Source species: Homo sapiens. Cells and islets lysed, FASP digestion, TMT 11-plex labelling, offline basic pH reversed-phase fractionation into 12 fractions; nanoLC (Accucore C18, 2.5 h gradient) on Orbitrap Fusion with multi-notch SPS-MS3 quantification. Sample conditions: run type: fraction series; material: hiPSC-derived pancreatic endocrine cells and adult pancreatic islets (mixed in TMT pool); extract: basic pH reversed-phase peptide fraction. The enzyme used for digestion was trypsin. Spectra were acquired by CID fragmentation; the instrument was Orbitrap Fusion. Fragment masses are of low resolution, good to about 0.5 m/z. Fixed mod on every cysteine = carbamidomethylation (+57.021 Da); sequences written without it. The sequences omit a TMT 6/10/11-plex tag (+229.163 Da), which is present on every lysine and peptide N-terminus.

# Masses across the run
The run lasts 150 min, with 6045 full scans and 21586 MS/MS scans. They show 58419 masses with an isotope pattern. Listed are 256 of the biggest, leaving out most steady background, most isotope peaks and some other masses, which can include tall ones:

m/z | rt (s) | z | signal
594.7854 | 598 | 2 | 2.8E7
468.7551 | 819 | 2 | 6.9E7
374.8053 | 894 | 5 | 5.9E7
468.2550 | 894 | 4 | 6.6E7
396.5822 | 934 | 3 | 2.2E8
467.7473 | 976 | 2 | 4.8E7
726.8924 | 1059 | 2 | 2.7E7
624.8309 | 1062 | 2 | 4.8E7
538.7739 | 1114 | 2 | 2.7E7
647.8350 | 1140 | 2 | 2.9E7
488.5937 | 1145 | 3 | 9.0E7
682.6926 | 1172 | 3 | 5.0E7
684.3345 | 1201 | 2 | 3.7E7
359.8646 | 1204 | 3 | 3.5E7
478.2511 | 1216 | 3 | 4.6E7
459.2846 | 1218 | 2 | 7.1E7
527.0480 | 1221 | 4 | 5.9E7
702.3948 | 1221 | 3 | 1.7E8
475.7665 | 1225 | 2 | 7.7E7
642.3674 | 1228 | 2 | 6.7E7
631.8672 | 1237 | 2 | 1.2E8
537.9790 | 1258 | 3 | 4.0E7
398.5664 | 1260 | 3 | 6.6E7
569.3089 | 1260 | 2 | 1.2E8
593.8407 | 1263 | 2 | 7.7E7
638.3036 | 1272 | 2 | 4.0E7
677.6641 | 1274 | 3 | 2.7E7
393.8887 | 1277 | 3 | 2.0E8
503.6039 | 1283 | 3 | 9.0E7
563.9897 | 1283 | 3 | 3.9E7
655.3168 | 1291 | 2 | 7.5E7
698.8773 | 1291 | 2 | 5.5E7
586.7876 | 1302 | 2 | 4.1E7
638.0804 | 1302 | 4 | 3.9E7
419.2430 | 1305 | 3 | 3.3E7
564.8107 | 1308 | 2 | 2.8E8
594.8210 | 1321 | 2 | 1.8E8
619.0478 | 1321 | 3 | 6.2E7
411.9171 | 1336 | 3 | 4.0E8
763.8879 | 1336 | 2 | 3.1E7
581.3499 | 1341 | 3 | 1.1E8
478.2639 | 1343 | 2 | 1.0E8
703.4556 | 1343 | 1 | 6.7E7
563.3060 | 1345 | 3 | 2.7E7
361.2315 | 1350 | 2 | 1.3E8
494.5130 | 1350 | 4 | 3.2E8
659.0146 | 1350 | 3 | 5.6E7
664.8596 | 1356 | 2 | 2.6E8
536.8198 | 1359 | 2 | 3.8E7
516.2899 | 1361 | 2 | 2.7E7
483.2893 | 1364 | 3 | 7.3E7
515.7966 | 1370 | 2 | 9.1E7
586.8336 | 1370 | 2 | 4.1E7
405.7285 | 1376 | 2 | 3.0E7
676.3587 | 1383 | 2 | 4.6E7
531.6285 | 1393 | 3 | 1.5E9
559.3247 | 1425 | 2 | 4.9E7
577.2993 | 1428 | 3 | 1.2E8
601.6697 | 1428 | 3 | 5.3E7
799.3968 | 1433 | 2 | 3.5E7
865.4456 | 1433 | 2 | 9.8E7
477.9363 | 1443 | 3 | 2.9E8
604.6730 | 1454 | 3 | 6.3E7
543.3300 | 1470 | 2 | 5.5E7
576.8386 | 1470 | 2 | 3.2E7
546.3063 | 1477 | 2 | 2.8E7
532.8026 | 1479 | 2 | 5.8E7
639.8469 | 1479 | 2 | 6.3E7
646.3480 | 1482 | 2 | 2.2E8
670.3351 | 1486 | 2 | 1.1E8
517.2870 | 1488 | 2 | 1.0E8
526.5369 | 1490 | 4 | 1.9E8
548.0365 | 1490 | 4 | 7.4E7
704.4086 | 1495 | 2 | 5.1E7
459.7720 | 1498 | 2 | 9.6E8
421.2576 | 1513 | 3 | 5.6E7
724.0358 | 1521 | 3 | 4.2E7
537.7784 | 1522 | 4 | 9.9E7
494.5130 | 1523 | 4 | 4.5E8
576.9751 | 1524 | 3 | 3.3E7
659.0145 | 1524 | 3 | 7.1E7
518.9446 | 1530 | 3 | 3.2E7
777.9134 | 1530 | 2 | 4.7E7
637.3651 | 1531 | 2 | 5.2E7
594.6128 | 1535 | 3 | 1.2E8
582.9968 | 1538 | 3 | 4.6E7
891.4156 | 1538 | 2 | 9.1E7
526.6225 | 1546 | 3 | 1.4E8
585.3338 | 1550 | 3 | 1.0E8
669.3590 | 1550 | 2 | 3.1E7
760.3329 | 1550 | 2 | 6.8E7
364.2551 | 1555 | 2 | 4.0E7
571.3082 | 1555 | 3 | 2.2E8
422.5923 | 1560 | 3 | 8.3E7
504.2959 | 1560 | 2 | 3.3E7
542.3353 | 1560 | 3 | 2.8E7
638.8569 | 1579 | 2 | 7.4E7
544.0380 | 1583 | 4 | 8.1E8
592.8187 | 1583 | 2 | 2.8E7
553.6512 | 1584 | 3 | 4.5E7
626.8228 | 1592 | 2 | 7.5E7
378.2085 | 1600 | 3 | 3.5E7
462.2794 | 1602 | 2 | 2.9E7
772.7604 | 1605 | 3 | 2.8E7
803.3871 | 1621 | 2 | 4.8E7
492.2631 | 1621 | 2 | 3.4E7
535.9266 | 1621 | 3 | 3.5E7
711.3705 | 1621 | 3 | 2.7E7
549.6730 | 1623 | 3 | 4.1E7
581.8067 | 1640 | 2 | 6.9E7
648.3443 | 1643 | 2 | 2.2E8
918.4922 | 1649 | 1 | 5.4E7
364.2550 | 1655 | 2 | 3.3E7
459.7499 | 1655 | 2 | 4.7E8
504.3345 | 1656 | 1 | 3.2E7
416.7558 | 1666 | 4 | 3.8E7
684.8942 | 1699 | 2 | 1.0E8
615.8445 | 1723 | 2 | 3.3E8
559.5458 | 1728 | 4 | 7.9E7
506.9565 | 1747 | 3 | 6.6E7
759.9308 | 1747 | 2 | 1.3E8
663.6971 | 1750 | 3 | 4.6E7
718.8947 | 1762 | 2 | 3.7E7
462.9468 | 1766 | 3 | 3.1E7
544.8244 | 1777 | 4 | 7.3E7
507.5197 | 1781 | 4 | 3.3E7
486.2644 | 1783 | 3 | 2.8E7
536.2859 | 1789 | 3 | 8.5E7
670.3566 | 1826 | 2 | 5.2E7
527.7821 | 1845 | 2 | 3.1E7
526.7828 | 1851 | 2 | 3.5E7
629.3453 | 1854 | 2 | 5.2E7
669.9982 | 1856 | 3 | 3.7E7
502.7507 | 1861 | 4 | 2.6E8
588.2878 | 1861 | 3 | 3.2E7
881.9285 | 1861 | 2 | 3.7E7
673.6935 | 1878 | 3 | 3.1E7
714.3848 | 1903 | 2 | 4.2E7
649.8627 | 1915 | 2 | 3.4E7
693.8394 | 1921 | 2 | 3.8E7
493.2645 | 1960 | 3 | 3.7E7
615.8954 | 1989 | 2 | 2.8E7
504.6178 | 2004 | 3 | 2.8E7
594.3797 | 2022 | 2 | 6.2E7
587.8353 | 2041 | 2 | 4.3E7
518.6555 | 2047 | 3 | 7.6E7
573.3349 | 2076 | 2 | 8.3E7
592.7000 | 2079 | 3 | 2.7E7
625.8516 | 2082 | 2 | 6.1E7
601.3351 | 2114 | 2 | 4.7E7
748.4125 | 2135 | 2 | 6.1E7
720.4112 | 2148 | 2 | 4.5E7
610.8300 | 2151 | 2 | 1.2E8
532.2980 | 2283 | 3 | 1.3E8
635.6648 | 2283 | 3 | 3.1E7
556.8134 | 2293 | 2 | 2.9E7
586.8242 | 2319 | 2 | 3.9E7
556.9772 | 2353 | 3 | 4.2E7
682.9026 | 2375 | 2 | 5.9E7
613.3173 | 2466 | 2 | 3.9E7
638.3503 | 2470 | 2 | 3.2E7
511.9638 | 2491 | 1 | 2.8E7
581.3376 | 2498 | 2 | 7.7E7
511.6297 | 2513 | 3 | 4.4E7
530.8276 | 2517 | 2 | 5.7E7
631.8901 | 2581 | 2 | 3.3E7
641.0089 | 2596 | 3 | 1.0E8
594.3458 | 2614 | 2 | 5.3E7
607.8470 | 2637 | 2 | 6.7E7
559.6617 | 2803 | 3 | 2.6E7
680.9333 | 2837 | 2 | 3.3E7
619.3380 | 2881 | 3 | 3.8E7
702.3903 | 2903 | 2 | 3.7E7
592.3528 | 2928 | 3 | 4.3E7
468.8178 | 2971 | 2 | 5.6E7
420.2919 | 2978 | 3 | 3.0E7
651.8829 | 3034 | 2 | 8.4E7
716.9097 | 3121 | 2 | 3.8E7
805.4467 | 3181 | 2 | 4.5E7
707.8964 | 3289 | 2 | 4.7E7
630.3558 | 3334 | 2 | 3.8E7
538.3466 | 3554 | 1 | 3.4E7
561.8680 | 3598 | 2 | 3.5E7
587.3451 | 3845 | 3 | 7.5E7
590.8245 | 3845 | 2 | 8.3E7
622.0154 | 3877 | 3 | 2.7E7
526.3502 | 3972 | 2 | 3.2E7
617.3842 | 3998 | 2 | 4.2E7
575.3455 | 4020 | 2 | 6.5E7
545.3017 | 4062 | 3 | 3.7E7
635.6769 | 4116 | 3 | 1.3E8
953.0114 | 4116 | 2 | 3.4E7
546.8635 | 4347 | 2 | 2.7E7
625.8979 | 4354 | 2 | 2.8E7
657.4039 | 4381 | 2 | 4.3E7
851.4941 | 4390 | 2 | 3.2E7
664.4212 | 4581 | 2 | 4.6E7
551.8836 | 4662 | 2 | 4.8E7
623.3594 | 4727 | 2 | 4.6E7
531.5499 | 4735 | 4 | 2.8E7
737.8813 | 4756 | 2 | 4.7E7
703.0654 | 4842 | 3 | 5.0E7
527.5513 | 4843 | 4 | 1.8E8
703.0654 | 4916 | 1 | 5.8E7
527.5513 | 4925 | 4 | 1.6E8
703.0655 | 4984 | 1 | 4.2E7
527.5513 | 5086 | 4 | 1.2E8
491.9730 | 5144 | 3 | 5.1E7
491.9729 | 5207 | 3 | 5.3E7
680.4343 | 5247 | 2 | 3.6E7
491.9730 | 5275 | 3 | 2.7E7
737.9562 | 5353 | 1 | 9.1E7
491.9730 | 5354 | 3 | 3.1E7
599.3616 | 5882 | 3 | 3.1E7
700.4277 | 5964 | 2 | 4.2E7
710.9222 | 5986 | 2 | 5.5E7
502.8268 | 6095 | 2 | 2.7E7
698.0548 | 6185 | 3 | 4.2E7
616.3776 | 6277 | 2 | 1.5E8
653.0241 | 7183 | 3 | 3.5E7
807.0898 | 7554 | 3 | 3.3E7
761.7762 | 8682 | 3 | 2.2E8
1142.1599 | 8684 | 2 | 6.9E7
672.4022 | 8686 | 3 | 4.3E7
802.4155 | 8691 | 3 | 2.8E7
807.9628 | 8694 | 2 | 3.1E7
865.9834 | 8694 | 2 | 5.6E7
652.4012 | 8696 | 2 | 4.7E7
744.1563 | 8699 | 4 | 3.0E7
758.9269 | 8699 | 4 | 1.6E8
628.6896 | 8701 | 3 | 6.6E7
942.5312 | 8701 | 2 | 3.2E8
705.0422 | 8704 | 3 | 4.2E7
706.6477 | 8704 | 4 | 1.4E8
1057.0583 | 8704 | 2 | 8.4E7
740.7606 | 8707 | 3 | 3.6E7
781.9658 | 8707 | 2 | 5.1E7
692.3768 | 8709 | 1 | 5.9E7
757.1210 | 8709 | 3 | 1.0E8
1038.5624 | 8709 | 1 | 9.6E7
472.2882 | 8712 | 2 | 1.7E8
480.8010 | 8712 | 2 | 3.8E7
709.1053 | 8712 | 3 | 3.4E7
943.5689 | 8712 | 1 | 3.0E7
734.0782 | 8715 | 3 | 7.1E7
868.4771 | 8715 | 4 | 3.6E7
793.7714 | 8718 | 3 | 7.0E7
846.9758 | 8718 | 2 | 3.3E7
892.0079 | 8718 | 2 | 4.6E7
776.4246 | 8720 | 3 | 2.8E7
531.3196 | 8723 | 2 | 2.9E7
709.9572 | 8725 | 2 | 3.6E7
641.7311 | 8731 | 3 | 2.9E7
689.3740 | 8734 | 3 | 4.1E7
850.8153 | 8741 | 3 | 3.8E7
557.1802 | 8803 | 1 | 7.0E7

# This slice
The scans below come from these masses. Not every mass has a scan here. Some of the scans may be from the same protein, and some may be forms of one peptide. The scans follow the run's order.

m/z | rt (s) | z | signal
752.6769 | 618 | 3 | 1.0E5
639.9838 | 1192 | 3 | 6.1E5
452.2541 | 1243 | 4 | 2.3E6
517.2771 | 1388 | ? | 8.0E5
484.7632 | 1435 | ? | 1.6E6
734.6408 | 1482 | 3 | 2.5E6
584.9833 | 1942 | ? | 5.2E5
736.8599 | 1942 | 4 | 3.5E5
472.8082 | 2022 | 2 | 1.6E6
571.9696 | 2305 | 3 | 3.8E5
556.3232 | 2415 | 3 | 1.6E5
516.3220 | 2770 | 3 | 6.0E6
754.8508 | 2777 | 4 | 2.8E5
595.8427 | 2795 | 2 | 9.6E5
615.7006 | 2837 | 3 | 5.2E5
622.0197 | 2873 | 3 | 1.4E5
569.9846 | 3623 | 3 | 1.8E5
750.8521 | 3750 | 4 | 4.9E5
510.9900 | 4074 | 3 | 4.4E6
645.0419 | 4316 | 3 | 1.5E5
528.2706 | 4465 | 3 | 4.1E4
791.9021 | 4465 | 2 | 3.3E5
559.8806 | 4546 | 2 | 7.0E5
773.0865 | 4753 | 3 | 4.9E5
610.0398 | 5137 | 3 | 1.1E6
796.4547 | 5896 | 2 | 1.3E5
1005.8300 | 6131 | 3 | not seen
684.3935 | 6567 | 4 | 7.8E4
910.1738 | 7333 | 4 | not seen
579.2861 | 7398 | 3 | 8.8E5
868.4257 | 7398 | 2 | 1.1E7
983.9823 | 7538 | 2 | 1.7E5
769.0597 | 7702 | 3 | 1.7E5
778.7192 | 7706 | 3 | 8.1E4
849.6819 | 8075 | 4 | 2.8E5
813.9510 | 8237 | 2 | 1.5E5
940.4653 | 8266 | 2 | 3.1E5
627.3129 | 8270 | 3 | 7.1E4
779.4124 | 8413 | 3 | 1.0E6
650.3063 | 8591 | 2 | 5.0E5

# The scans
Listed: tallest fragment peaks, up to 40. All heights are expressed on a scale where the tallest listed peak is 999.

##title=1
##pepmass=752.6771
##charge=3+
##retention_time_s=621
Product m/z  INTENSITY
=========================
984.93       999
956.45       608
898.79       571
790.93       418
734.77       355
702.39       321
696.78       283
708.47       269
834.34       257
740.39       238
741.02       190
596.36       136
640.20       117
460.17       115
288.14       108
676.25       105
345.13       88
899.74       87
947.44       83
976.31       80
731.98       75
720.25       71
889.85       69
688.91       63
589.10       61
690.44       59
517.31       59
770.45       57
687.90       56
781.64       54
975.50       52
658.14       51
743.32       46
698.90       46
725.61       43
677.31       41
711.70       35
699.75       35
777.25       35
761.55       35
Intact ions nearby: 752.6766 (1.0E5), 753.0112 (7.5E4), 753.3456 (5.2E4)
Call: DSDKEGTSNSTSEDGPGD
Conf.: 99%
Matched peaks:
288.14 y3 +PGD
345.13 y4 +G
460.17 y5 +D
589.10 y6 +E
676.25 y7 +S
777.25 y8 +T
517.31 b5^2
596.36 b7^2 +GT
640.20 b8^2 +S
696.78 b9^2 +N
740.39 b10^2 +S
790.93 b11^2 +T
834.34 b12^2 +S
898.79 b13^2 +E
984.93 b15^2 +DG
658.14 y7-H2O
687.90 b9-H2O^2
947.44 b14-H2O^2 or y17-H2O^2
956.45 y17^2 or b14^2
677.31 y7 iso1

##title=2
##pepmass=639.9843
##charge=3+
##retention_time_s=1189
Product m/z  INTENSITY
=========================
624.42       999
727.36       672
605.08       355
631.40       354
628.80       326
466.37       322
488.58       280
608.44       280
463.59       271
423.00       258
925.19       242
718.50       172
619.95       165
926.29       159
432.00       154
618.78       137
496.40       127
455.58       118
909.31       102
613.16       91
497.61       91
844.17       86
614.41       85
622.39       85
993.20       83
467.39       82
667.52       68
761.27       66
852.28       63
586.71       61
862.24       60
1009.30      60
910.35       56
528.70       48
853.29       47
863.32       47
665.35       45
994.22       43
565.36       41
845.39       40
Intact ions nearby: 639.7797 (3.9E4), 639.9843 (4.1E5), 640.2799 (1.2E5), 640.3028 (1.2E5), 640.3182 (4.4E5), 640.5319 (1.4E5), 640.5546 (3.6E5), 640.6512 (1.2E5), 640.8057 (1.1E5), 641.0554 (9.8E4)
Call: AGTSSQTMPTNM(ox)PPPR
Conf.: 90%
Matched peaks:
466.37 y4
613.16 y5 +M(ox)
727.36 y6 +N
925.19 y8 +PT
463.59 y8^2
528.70 y9^2 +M
761.27 b6
862.24 b7 +T
993.20 b8 +M
844.17 b7-H2O
467.39 y4 iso1
926.29 y8 iso1
994.22 b8 iso1

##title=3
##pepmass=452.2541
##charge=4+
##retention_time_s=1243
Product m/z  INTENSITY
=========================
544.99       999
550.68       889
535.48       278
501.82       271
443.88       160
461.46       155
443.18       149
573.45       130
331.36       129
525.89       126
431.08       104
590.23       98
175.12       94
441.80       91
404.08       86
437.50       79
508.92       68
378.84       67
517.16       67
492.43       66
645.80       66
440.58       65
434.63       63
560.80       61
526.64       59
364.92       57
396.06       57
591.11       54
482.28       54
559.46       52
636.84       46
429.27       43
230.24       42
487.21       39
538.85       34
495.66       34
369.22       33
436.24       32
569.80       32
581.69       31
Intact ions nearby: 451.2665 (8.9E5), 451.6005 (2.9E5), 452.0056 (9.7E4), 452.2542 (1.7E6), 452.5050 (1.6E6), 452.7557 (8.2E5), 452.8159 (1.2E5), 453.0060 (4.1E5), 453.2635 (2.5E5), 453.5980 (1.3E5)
Call: RIQEEMEKER
Conf.: 99%
Matched peaks:
175.12 y1 +R
331.36 y3^2 +KE
461.46 y5^2 +ME
525.89 y6^2 +E
590.23 y7^2 +E
443.18 b5^2
508.92 b6^2 +M
573.45 b7^2 +E
501.82 b8^3 +K
544.99 b9^3 +E
482.28 b2-NH3

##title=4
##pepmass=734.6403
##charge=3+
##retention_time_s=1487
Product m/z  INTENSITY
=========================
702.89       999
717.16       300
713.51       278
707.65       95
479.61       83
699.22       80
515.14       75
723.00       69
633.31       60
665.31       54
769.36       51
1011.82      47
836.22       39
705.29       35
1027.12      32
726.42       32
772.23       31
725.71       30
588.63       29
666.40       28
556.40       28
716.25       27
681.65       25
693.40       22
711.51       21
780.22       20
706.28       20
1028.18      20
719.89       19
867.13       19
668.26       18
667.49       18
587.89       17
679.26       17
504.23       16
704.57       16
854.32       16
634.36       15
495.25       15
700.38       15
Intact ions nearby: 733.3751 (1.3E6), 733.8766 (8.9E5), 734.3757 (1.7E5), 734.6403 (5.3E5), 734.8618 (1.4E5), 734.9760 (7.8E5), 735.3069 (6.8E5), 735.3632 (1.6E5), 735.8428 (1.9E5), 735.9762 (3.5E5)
Call: CTLTHDAM(ox)CSDGLCCR
Conf.: 99%
Matched peaks:
665.31 y5
780.22 y6 +D
705.29 b4
479.61 b6^2 +HD
769.36 b11^2
702.89 b10-H2O^2
666.40 y5 iso1
706.28 b4 iso1

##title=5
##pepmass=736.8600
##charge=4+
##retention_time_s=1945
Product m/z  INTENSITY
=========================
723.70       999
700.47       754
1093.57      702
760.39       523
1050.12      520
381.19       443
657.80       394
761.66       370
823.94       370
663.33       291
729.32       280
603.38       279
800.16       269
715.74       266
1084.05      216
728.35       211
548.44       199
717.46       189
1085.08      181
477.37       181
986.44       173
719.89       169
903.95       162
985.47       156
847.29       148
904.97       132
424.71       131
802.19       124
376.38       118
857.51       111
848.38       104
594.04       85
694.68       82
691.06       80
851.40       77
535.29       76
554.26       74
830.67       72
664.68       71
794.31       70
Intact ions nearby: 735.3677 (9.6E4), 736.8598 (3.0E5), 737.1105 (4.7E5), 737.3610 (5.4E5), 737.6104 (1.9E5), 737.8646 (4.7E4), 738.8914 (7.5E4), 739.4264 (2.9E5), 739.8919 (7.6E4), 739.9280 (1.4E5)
Call: GNHCEECKEGFYQSPDATK
Conf.: 99%
Matched peaks:
376.38 y1 +K
477.37 y2 +T
548.44 y3 +A
663.33 y4 +D
760.39 y5 +P
847.29 y6 +S
802.19 b9^2
830.67 b10^2 +G
554.26 b10^3
903.95 b11^2 +F
985.47 b12^2 +Y
761.66 b15^3 +QSP
1084.05 b14-H2O^2
848.38 y6 iso1

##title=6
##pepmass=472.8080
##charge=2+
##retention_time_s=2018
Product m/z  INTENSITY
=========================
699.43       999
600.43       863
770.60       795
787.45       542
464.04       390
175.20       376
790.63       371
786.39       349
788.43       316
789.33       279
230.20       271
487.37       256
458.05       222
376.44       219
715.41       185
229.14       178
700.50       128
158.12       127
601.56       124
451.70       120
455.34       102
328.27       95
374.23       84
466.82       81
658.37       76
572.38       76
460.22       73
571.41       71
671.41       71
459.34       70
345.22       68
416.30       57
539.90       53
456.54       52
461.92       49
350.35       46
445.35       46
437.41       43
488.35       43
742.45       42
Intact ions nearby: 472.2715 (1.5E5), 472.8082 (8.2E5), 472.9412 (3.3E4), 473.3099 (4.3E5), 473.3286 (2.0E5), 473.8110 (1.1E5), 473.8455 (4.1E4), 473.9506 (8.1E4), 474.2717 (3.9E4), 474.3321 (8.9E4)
Call: GSLLVAR
Conf.: 99%
Matched peaks:
175.20 y1 +R
345.22 y3 +VA
571.41 y5 +LL
658.37 y6 +S
374.23 b2 +GS
487.37 b3 +L
600.43 b4 +L
699.43 b5 +V
770.60 b6 +A
158.12 y1-NH3
229.14 y2-NH3
328.27 y3-NH3
459.34 a3
572.38 a4
671.41 a5
742.45 a6
464.04 parent-H2O^2
488.35 b3 iso1
601.56 b4 iso1
700.50 b5 iso1

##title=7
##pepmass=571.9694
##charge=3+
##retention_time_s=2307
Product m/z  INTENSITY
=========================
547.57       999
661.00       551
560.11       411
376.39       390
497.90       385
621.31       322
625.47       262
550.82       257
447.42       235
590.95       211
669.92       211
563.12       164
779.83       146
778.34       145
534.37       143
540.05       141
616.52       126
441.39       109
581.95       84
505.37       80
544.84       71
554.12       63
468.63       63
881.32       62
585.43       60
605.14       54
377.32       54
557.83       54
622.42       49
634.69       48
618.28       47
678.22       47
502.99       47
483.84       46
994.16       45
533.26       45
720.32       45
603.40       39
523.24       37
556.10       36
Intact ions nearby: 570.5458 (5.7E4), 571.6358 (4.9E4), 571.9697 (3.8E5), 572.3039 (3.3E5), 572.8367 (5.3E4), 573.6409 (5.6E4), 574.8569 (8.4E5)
Call: GM(ox)GGAM(ox)DLVSSAK
Conf.: 99%
Matched peaks:
376.39 y1 +K
447.42 y2 +A
534.37 y3 +S
621.31 y4 +S
720.32 y5 +V
881.32 b7
441.39 b7^2
497.90 b8^2 +L
547.57 b9^2 +V
590.95 b10^2 +S
669.92 b12^2 +SA
581.95 b10-H2O^2
625.47 b11-H2O^2
661.00 b12-H2O^2
377.32 y1 iso1
622.42 y4 iso1

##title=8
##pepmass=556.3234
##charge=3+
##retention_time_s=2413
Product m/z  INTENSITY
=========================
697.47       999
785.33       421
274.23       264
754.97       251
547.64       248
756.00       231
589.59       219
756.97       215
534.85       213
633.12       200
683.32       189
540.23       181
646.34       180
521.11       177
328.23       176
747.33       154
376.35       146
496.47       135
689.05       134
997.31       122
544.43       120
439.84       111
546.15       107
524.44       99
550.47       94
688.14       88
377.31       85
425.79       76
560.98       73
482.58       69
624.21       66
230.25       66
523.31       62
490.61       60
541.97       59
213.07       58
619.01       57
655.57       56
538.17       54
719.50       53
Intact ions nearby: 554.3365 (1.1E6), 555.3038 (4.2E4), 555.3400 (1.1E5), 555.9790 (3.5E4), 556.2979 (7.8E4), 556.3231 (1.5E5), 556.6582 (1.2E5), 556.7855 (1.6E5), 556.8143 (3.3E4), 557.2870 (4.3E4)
Call: KGSFLEGSEVR
Conf.: 99%
Matched peaks:
439.84 b4^2
496.47 b5^2 +L
560.98 b6^2 +E
589.59 b7^2 +G
633.12 b8^2 +S
697.47 b9^2 +E
747.33 b10^2 +V
274.23 y2 or y5^2
550.47 parent-H2O^3

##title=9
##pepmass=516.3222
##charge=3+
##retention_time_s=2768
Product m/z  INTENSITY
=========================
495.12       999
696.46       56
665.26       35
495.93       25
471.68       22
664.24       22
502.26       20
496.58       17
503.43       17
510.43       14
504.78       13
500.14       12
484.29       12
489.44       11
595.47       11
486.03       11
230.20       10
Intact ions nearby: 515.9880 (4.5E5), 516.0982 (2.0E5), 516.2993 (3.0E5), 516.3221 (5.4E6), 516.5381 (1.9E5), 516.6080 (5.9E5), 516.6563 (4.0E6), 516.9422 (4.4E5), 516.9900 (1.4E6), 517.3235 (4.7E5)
Call: ALGVNAM(ox)LRK
Conf.: 60%
Matched peaks: nothing assigned

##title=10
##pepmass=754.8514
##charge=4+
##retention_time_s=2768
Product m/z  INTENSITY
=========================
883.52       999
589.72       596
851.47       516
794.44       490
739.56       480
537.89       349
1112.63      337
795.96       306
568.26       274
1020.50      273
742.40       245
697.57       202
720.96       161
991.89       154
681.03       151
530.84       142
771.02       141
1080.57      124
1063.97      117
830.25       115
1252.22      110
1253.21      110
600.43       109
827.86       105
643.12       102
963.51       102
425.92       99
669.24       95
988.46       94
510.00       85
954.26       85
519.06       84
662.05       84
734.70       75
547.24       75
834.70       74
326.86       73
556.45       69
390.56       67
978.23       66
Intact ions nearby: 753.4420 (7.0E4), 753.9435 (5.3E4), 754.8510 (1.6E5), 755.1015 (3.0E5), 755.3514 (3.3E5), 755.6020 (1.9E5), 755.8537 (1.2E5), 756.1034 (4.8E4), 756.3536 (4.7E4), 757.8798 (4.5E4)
Call: CFPCPSGGCPQM(ox)GHYADRYPGK
Conf.: 90%
Matched peaks:
834.70 y12^2
1063.97 y17^2
390.56 b1 +C
794.44 b4 +FPC
739.56 b11^2
954.26 y14-H2O^2
991.89 y15^2 or b15^2

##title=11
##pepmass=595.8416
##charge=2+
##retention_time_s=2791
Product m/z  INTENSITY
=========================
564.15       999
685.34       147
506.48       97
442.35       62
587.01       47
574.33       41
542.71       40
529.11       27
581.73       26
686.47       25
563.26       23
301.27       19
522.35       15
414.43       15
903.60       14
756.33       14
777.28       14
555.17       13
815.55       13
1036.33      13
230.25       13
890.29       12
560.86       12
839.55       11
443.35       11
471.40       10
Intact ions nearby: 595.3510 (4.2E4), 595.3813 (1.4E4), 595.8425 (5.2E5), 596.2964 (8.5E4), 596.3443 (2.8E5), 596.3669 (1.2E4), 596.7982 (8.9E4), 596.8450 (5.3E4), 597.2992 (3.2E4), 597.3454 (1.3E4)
Call: ALGVN(deam)AM(ox)LR
Conf.: 98%
Matched peaks:
506.48 y4
685.34 b5
587.01 parent-H2O^2
686.47 b5 iso1

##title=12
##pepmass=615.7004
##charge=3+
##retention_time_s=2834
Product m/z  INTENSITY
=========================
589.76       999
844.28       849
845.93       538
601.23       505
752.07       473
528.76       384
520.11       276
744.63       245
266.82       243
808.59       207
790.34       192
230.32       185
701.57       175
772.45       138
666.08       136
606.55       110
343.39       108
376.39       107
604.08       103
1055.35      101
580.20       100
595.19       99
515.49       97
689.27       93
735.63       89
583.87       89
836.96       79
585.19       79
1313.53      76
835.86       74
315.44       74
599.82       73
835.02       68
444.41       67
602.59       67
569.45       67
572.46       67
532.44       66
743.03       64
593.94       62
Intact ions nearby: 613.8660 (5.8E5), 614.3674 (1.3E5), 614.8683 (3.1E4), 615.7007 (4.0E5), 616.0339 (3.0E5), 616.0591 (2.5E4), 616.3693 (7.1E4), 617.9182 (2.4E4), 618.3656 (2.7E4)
Call: LTASSTPPTLDRK
Conf.: 99%
Matched peaks:
376.39 y1 +K
532.44 y2 +R
266.82 y2^2
528.76 y7^2
666.08 y10^2 +SST
701.57 y11^2 +A
752.07 y12^2 +T
343.39 b1 +L
515.49 b3 +TA
602.59 b4 +S
689.27 b5 +S
790.34 b6 +T
599.82 b10^2
1313.53 b11 +D
735.63 b12^2 +R
743.03 y12-H2O^2
772.45 b6-H2O

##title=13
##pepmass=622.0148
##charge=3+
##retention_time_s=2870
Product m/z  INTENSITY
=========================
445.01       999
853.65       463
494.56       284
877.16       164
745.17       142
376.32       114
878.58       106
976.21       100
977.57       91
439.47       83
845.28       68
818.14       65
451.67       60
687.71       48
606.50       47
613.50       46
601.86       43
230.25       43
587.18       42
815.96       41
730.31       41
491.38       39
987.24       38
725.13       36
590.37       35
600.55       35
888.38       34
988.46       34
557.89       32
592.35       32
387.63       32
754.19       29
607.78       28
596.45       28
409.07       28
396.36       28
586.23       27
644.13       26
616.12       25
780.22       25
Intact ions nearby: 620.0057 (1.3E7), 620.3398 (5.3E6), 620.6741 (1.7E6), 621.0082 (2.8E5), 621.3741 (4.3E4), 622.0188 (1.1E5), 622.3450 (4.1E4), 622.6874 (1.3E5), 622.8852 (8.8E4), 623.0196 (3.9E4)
Call: WKDVPCEDK
Conf.: 99%
Matched peaks:
376.32 y1 +K
780.22 y4 +CED
877.16 y5 +P
439.47 y5^2
976.21 y6 +V
888.38 b3 +WKD
445.01 b3^2
987.24 b4 +V
494.56 b4^2
745.17 b8^2 or a2

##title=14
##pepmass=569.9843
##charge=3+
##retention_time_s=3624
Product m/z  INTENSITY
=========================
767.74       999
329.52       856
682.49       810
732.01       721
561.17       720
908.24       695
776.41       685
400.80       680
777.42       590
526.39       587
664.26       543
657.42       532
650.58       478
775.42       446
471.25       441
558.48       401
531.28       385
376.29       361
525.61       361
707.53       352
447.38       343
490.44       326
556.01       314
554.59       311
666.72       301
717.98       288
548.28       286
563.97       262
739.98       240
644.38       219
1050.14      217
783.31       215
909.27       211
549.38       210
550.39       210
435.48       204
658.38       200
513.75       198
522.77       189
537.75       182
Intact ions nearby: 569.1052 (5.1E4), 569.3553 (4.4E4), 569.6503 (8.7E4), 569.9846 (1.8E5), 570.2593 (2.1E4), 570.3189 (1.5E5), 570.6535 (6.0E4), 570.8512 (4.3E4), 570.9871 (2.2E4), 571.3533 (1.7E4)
Call: DSVLRPFPASYAR
Conf.: 95%
Matched peaks:
664.26 y6
908.24 y8 +PF
682.49 y12^2
531.28 b3 +DSV
644.38 b4 +L
400.80 b5^2 +R
522.77 b7^2 +PF
650.58 b10^2 +PAS
732.01 b11^2 +Y
767.74 b12^2 +A
783.31 b5-NH3
513.75 b7-H2O^2
563.97 parent-H2O^3
909.27 y8 iso1

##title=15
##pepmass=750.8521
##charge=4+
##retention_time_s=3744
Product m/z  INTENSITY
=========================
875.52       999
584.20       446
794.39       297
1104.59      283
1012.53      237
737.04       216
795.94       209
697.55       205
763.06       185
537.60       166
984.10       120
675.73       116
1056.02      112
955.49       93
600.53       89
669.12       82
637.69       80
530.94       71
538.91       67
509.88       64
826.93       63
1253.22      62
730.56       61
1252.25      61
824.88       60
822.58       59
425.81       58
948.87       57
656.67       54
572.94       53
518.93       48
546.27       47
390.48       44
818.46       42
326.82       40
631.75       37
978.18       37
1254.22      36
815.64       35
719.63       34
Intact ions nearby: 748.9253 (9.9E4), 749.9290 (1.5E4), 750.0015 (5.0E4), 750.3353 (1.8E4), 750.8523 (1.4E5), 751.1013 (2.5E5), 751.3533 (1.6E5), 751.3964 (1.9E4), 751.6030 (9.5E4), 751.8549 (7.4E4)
Call: CFPCPSGGCPQMGHYADRYPGK
Conf.: 85%
Matched peaks:
794.39 b4
795.94 b12-H2O^2

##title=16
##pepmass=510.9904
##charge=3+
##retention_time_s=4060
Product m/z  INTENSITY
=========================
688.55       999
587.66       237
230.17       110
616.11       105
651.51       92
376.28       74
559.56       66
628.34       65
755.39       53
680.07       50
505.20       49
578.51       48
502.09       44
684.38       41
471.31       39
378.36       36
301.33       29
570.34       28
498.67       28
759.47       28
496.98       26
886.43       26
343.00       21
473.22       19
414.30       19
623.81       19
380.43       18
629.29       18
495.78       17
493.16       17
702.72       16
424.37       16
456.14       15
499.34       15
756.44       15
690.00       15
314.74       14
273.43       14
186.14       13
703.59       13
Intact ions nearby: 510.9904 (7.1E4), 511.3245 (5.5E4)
Call: ALGVNAMLRK
Conf.: 99%
Matched peaks:
376.28 y1 +K
559.56 y8^2
616.11 y9^2 +L
301.33 b1 +A
471.31 b3 +LG
570.34 b4 +V
684.38 b5 +N
755.39 b6 +A
378.36 b6^2
886.43 b7 +M
578.51 b9^2 +LR
628.34 y3-NH3
759.47 y4-NH3
629.29 y3-NH3 iso1
756.44 b6 iso1

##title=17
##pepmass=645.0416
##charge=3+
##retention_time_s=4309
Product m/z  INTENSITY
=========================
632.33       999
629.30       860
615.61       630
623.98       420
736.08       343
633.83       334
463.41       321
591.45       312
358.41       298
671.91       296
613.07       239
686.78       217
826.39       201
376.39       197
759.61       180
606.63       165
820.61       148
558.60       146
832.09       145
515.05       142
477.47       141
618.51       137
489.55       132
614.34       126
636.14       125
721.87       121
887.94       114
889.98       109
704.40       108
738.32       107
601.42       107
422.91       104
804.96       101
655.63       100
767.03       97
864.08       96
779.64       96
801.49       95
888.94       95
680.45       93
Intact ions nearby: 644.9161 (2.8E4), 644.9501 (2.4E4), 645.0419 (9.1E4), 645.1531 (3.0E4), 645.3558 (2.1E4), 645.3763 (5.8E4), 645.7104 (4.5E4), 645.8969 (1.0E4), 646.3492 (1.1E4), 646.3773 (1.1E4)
Call: TRIDEIASNLQSK
Conf.: 99%
Matched peaks:
376.39 y1 +K
463.41 y2 +S
591.45 y3 +Q
704.40 y4 +L
422.91 b5^2
515.05 b7^2 +IA
558.60 b8^2 +S
615.61 b9^2 +N
671.91 b10^2 +L
736.08 b11^2 +Q
779.64 b12^2 +S
358.41 b4^2 or y1-H2O

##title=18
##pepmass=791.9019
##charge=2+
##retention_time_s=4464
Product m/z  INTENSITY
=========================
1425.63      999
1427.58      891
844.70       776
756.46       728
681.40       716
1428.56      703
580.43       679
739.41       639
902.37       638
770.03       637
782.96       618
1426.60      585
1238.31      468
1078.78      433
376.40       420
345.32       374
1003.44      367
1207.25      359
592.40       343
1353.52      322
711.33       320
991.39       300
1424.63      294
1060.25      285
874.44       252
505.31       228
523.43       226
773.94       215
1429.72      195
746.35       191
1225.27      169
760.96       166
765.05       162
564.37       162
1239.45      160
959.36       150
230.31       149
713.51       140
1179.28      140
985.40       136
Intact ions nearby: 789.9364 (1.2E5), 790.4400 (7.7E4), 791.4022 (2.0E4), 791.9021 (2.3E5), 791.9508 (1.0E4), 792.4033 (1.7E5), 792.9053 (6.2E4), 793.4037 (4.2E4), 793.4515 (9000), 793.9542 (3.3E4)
Call: DCSFYTGFK
Conf.: 99%
Matched peaks:
376.40 y1 +K
523.43 y2 +F
580.43 y3 +G
681.40 y4 +T
844.70 y5 +Y
991.39 y6 +F
1078.78 y7 +S
1238.31 y8 +C
345.32 b1 +D
505.31 b2 +C
592.40 b3 +S
739.41 b4 +F
902.37 b5 +Y
1003.44 b6 +T
1060.25 b7 +G
985.40 b6-H2O
564.37 a3
874.44 a5
782.96 parent-H2O^2
1239.45 y8 iso1

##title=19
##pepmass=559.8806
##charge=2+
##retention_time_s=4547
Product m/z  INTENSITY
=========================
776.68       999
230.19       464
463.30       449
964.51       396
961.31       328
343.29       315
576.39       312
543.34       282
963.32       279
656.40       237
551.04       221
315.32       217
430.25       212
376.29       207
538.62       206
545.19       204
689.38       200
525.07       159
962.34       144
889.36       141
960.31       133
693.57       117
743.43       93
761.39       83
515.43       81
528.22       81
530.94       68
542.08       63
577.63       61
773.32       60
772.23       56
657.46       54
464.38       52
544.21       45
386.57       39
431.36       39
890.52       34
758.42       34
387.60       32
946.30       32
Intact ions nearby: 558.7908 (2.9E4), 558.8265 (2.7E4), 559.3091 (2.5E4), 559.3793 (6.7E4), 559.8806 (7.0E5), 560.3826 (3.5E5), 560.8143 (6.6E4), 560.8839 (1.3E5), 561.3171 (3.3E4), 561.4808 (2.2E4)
Call: none found

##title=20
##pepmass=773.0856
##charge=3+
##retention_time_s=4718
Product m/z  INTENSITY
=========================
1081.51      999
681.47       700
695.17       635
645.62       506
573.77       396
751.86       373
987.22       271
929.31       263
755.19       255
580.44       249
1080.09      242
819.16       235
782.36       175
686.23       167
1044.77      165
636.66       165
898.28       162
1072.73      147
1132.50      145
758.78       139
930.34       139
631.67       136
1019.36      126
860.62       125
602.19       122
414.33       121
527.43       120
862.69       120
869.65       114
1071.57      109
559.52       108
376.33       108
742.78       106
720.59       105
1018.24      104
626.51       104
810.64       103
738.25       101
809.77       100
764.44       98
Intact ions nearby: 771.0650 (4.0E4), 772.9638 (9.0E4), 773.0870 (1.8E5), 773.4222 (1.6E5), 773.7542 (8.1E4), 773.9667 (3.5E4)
Call: DCKPGEGSVFTTGFK
Conf.: 99%
Matched peaks:
376.33 y1 +K
580.44 y3 +GF
681.47 y4 +T
782.36 y5 +T
929.31 y6 +F
987.22 y14^2
573.77 b6^2
602.19 b7^2 +G
645.62 b8^2 +S
695.17 b9^2 +V
819.16 b11^2 +FT
869.65 b12^2 +T
764.44 y5-H2O
860.62 b12-H2O^2
898.28 b13^2 or y13-H2O^2
930.34 y6 iso1

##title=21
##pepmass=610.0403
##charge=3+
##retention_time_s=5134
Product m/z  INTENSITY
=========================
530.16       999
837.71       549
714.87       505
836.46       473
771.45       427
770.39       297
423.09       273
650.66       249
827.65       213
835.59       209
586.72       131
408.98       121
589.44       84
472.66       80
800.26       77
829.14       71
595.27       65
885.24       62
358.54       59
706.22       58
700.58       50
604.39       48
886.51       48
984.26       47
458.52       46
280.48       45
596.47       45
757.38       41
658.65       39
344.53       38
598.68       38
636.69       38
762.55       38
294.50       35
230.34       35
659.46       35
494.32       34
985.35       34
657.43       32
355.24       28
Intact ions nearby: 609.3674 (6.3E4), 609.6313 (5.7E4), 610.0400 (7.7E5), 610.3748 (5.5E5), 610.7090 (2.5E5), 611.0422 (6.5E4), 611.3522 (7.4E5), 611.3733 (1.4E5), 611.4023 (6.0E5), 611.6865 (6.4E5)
Call: KQEVDLQQLIR
Conf.: 99%
Matched peaks:
770.39 y6
885.24 y7 +D
984.26 y8 +V
423.09 b3^2 +KQE
472.66 b4^2 +V
530.16 b5^2 +D
586.72 b6^2 +L
650.66 b7^2 +Q
714.87 b8^2 +Q
771.45 b9^2 +L
827.65 b10^2 +I
985.35 y8 iso1

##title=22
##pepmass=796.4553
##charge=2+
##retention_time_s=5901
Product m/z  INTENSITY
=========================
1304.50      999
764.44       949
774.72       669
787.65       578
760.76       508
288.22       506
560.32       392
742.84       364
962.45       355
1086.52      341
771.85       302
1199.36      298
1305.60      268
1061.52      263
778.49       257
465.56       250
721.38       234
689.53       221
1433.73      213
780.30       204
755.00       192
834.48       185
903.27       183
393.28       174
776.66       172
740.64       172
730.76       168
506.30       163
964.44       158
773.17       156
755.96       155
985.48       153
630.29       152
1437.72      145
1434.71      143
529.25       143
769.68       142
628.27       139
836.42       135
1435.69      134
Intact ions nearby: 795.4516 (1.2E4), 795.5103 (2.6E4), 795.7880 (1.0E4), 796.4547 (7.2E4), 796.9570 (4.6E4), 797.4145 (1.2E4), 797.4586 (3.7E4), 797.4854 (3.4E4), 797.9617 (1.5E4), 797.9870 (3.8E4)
Call: YLTNLQVQDLR
Conf.: 99%
Matched peaks:
288.22 y2 +LR
630.29 y5 +VQD
985.48 y8 +NLQ
1086.52 y9 +T
393.28 b1 +Y
506.30 b2 +L
721.38 b4 +TN
834.48 b5 +L
962.45 b6 +Q
1061.52 b7 +V
1304.50 b9 +QD
787.65 parent-H2O^2
1305.60 b9 iso1

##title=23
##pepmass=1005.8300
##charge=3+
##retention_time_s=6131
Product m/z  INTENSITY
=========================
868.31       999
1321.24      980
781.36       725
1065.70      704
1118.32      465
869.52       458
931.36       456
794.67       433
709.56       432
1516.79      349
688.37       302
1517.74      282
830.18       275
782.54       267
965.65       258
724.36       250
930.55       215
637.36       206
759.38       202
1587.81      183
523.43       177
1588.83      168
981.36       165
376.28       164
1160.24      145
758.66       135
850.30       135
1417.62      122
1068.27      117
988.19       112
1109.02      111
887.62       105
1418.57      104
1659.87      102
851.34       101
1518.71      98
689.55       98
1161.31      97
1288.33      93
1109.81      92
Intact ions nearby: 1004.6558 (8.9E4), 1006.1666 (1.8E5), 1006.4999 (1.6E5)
Call: TNENPNNFQEVAADSSSISGSNFK
Conf.: 99%
Matched peaks:
376.28 y1 +K
523.43 y2 +F
637.36 y3 +N
724.36 y4 +S
781.36 y5 +G
868.31 y6 +S
981.36 y7 +I
688.37 b4
1417.62 b10
709.56 b10^2
1516.79 b11 +V
1587.81 b12 +A
794.67 b12^2
830.18 b13^2 +A
887.62 b14^2 +D
931.36 b15^2 +S
1118.32 b19^2
850.30 y6-H2O
965.65 b16-H2O^2
1065.70 b18-H2O^2
1109.02 b19-H2O^2
689.55 b4 iso1
782.54 y5 iso1
1418.57 b10 iso1
1517.74 b11 iso1
1588.83 b12 iso1

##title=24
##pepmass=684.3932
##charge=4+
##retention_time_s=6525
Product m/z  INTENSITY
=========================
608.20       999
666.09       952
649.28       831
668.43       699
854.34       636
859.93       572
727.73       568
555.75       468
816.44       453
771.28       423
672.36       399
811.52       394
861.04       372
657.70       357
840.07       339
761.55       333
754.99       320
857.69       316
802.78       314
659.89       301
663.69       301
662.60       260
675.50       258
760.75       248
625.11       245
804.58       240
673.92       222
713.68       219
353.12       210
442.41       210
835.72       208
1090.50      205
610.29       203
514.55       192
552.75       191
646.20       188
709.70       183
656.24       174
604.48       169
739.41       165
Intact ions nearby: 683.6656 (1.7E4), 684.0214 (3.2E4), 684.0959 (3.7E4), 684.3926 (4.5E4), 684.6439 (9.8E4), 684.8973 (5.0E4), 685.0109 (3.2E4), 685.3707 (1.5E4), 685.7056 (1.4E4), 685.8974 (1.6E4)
Call: VIIPSPPKDDSPQLSEELRR
Conf.: 90%
Matched peaks:
608.20 y10^2
1090.50 y17^2
727.73 y17^3
802.78 y19^3 +II
442.41 b2 +VI
739.41 b5 +IPS
646.20 b8^2 +PPK
804.58 b11^2 +DDS
854.34 b19^3

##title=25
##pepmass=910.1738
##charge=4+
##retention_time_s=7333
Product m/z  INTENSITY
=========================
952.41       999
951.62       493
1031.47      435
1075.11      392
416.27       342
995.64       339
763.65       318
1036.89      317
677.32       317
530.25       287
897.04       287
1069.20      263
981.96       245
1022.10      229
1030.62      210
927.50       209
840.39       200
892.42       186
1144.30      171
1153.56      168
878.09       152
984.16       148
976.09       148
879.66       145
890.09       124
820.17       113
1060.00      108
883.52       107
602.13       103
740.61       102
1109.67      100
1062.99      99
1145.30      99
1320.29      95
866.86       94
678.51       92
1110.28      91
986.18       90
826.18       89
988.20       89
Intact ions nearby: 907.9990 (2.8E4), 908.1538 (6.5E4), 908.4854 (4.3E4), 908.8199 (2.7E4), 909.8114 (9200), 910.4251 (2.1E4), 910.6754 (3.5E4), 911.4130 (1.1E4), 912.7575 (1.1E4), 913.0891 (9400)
Call: IYVDAVINHM(ox)CGNAVSAGTSSTCGSYFNPGSR
Conf.: 90%
Matched peaks:
416.27 y4
530.25 y5 +N
677.32 y6 +F
840.39 y7 +Y
927.50 y8 +S
1144.30 y10 +CG
866.86 b13^2
952.41 b15^2 +AV
995.64 b16^2 +S
1031.47 b17^2 +A
1060.00 b18^2 +G
1110.28 b19^2 +T
1153.56 b20^2 +S
1022.10 b17-H2O^2
678.51 y6 iso1
1145.30 y10 iso1

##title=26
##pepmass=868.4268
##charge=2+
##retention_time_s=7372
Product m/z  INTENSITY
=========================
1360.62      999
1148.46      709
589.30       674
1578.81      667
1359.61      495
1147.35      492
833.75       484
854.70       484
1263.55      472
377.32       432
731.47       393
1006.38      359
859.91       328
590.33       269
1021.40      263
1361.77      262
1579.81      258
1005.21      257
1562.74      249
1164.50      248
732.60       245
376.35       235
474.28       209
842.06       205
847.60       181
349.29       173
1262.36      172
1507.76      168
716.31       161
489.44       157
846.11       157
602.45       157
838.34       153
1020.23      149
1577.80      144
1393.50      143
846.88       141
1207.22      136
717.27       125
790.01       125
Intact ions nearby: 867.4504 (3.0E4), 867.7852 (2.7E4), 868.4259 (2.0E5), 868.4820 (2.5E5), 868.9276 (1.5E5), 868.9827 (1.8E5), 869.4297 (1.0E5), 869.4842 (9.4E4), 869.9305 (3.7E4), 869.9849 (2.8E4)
Call: NWGEGWGFVPSDR
Conf.: 85%
Matched peaks:
377.32 y3 +SDR
474.28 y4 +P
1020.23 y9
716.31 b4
1359.61 b10
859.91 parent-H2O^2

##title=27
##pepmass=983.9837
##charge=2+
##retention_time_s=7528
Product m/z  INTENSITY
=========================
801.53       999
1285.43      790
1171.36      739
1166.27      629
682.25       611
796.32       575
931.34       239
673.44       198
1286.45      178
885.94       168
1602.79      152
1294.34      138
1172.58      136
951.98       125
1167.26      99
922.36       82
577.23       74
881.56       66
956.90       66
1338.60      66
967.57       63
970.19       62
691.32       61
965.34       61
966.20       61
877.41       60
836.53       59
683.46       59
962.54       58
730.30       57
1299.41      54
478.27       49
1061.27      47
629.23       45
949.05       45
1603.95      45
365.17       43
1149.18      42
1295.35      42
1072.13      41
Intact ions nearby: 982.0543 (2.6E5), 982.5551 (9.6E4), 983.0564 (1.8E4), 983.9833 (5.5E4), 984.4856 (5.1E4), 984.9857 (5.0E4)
Call: SWGIGAPSSVNPGYCVS
Conf.: 90%
Matched peaks:
365.17 y3 +CVS
682.25 y6 +PGY
796.32 y7 +N
1166.27 y11
1294.34 y13 +GA
673.44 b4
730.30 b5 +G
801.53 b6 +A
1171.36 b10
1285.43 b11 +N
1602.79 b14 +PGY
877.41 y8-H2O
965.34 y9-NH3
967.57 b8-H2O
1167.26 y11 iso1
1286.45 b11 iso1
1295.35 y13 iso1
1603.95 b14 iso1

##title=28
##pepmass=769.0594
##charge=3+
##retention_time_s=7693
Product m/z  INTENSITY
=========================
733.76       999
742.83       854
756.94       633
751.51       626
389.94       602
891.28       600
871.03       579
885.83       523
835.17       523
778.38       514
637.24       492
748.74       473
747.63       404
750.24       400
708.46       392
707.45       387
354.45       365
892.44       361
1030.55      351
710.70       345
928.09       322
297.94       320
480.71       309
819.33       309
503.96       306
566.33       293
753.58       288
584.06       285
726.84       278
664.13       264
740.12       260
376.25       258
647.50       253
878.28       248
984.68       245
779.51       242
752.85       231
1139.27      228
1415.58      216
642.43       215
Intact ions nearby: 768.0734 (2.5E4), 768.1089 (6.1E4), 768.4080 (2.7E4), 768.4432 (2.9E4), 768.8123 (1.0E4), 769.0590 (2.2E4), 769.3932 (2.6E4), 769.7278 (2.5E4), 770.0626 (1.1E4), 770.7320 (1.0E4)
Call: IHN(deam)LALNCCTQLADLYR
Conf.: 90%
Matched peaks:
566.33 y4
637.24 y5 +A
750.24 y6 +L
878.28 y7 +Q
1139.27 y9 +CT
707.45 y11^2 +NC
708.46 b4
503.96 b7^2 +ALN
584.06 b8^2 +C
664.13 b9^2 +C
778.38 b11^2 +TQ
835.17 b12^2 +L
928.09 b14^2 +AD
984.68 b15^2 +L

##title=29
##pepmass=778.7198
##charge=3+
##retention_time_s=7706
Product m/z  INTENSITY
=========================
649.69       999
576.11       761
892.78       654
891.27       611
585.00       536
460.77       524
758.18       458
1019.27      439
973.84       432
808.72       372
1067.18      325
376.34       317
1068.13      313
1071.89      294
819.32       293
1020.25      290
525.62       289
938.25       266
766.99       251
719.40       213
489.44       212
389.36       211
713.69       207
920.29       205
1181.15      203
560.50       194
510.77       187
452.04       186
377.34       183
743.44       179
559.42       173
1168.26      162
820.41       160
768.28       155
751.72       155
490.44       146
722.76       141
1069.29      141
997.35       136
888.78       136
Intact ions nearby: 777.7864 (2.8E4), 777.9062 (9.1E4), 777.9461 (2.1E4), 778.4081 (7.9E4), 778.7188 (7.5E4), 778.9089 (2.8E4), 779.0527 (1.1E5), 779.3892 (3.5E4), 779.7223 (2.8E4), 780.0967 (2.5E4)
Call: NSQM(ox)ITFTFQN(deam)GCVATLR
Conf.: 90%
Matched peaks:
719.40 y6
891.27 y8 +N(deam)G
1019.27 y9 +Q
758.18 y13^2
819.32 b5
920.29 b6 +T
460.77 b6^2
1067.18 b7 +F
722.76 b10^2 +TFQ
808.72 b12^2 +N(deam)G
938.25 b14^2 +CV
973.84 b15^2 +A
559.42 y5 or b3
888.78 y15^2 or b13^2
820.41 b5 iso1
1020.25 y9 iso1

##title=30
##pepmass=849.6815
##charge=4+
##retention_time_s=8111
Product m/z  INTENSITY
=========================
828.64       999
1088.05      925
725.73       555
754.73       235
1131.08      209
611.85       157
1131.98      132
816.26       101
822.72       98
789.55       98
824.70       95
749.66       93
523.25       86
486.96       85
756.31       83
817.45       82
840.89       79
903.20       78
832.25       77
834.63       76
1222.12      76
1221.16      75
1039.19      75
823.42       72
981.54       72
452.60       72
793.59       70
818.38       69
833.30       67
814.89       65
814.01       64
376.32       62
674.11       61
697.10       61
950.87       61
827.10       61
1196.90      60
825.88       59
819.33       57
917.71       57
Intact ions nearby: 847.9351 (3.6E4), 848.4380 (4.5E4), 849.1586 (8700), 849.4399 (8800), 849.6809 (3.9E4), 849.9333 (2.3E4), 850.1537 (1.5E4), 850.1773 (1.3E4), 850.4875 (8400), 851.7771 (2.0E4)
Call: YYAEM(ox)CASPDQSDTALLEEELKK isolated at M+1
Conf.: 99%
Matched peaks:
981.54 y13^2
1039.19 y14^2 +D
1088.05 y15^2 +P
725.73 y15^3
1131.08 y16^2 +S
754.73 y16^3
756.31 b4
903.20 b5 +M(ox)
1221.16 b8 +CAS
824.70 b12^2
828.64 y3-H2O

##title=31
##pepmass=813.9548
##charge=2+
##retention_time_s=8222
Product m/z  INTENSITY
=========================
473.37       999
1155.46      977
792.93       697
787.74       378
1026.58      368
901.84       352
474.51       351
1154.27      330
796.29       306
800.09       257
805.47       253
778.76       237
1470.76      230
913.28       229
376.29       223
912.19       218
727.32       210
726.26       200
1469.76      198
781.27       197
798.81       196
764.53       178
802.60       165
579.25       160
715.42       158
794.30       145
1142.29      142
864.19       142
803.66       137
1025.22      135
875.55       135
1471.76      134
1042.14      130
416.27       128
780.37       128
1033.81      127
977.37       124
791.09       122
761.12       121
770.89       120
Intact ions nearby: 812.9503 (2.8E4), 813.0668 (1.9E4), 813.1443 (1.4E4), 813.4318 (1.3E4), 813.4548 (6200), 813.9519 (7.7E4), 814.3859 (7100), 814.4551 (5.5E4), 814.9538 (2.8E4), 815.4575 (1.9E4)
Call: GEYFWLEPK
Conf.: 90%
Matched peaks:
376.29 y1 +K
473.37 y2 +P
715.42 y4 +LE
901.84 y5 +W
416.27 b2 +GE
579.25 b3 +Y
726.26 b4 +F
912.19 b5 +W
1154.27 b7 +LE
474.51 y2 iso1

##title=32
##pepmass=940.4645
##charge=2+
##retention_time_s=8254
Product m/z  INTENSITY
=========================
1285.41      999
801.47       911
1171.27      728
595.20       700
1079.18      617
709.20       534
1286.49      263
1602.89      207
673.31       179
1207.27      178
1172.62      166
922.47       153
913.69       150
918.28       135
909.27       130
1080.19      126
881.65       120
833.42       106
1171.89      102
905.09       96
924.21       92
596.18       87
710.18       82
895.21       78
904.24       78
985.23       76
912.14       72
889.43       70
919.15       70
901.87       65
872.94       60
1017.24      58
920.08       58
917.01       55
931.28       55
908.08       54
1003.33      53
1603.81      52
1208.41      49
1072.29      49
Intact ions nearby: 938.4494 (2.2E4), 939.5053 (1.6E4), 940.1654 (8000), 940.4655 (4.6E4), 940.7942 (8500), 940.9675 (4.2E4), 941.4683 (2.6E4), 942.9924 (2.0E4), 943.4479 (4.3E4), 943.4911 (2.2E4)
Relative to scan 27, this peptide measures about 87.04 Da lighter. Recurring here: that scan's b4, b6, b10, b11 and b14. Moved by the same mass: scan 27's y6 to 595.20 (y5 here), y7 to 709.20 (y6 here), y11 to 1079.18 (y10 here), y13 to 1207.27 (y12 here).
Call: SWGIGAPSSVNPGYCV
Conf.: 90%
Matched peaks:
595.20 y5
709.20 y6 +N
895.21 y8 +SV
1079.18 y10 +PS
1207.27 y12 +GA
673.31 b4
801.47 b6 +GA
985.23 b8 +PS
1072.29 b9 +S
1171.27 b10 +V
1285.41 b11 +N
1602.89 b14 +PGY
931.28 parent-H2O^2
596.18 y5 iso1
710.18 y6 iso1
1080.19 y10 iso1
1208.41 y12 iso1
1286.49 b11 iso1
1603.81 b14 iso1

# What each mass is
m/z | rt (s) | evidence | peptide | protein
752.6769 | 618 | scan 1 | DSDKEGTSNSTSEDGPGD | MACROH2A2
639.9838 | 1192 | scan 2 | AGTSSQTMPTNM(ox)PPPR | MED14
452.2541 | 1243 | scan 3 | RIQEEMEKER | MYO6
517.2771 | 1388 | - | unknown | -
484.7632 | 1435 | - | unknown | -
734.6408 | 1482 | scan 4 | CTLTHDAM(ox)CSDGLCCR | ADAM11
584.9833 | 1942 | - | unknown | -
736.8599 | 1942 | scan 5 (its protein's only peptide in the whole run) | GNHCEECKEGFYQSPDATK | MEGF9 (rests on one peptide)
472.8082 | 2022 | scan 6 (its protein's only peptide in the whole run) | GSLLVAR | ATP6AP1 (rests on one peptide)
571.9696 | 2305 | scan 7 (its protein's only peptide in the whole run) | GM(ox)GGAM(ox)DLVSSAK | OXCT1 (rests on one peptide)
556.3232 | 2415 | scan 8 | KGSFLEGSEVR | EIF2D
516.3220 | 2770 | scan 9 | ALGVNAM(ox)LRK (uncertain) | CRABP1, if the peptide is right
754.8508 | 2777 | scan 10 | CFPCPSGGCPQM(ox)GHYADRYPGK | PNLIP
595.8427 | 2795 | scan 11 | ALGVN(deam)AM(ox)LR | CRABP1
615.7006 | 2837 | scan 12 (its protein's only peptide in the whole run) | LTASSTPPTLDRK | XPO4 (rests on one peptide)
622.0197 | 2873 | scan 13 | WKDVPCEDK | REG1A
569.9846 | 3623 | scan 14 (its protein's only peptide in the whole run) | DSVLRPFPASYAR | PARP16 (rests on one peptide)
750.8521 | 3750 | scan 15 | CFPCPSGGCPQMGHYADRYPGK | PNLIP
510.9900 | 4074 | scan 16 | ALGVNAMLRK | CRABP1
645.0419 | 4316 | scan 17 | TRIDEIASNLQSK | ZNF462
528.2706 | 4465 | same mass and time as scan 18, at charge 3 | DCSFYTGFK | ZNF462
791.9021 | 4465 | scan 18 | DCSFYTGFK | ZNF462
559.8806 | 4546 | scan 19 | unknown | -
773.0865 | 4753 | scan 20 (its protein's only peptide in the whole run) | DCKPGEGSVFTTGFK | STS (rests on one peptide)
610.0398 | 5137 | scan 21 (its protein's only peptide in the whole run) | KQEVDLQQLIR | GSDME (rests on one peptide)
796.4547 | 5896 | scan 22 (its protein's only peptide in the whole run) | YLTNLQVQDLR | TSPYL2 (rests on one peptide)
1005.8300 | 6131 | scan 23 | TNENPNNFQEVAADSSSISGSNFK | PNLIP
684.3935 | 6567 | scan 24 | VIIPSPPKDDSPQLSEELRR | ZNF462
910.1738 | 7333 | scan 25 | IYVDAVINHM(ox)CGNAVSAGTSSTCGSYFNPGSR | AMY2A (or a close relative)
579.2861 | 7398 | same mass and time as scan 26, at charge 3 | NWGEGWGFVPSDR | AMY2A
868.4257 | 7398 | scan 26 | NWGEGWGFVPSDR | AMY2A
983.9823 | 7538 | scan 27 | SWGIGAPSSVNPGYCVS | REG1A
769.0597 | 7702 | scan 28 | IHN(deam)LALNCCTQLADLYR | SEC24C
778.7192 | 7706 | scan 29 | NSQM(ox)ITFTFQN(deam)GCVATLR | PGM2L1
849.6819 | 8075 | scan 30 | YYAEM(ox)CASPDQSDTALLEEELKK isolated at M+1 | PGM2L1
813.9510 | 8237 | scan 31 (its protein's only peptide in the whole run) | GEYFWLEPK | SLC7A8 (rests on one peptide)
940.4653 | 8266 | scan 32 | SWGIGAPSSVNPGYCV | REG1A
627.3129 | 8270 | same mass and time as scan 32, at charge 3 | SWGIGAPSSVNPGYCV | REG1A
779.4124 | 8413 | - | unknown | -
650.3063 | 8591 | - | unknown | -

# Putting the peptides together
- Scans 10, 15 and 23: 2 peptides of Pancreatic triacylglycerol lipase (PNLIP, P16233). These scans cover residues 59-82 and 313-334 of its 465 residues.
- Scans 11 and 16: 2 peptides of Cellular retinoic acid-binding protein 1 (CRABP1, P29762). These scans cover residues 22-31 of its 137 residues. Scan 9 may belong here too.
- Scans 13, 27 and 32: 3 peptides of Lithostathine-1-alpha (REG1A, P05451). These scans cover residues 123-139 and 149-157 of its 166 residues.
- Scans 17, 18 and 24: 3 peptides of Zinc finger protein 462 (ZNF462, Q96JM2). These scans cover residues 694-706, 1743-1762 and 2224-2232 of its 2506 residues.
- Scans 25 and 26: 2 peptides of Pancreatic alpha-amylase (AMY2A, P04746). These scans cover residues 108-139 and 294-306 of its 511 residues. 1 of the peptides could also come from a close relative.
- Scans 29 and 30: 2 peptides of Glucose 1,6-bisphosphate synthase (PGM2L1, Q6PCE3). These scans cover residues 551-568 and 578-600 of its 622 residues.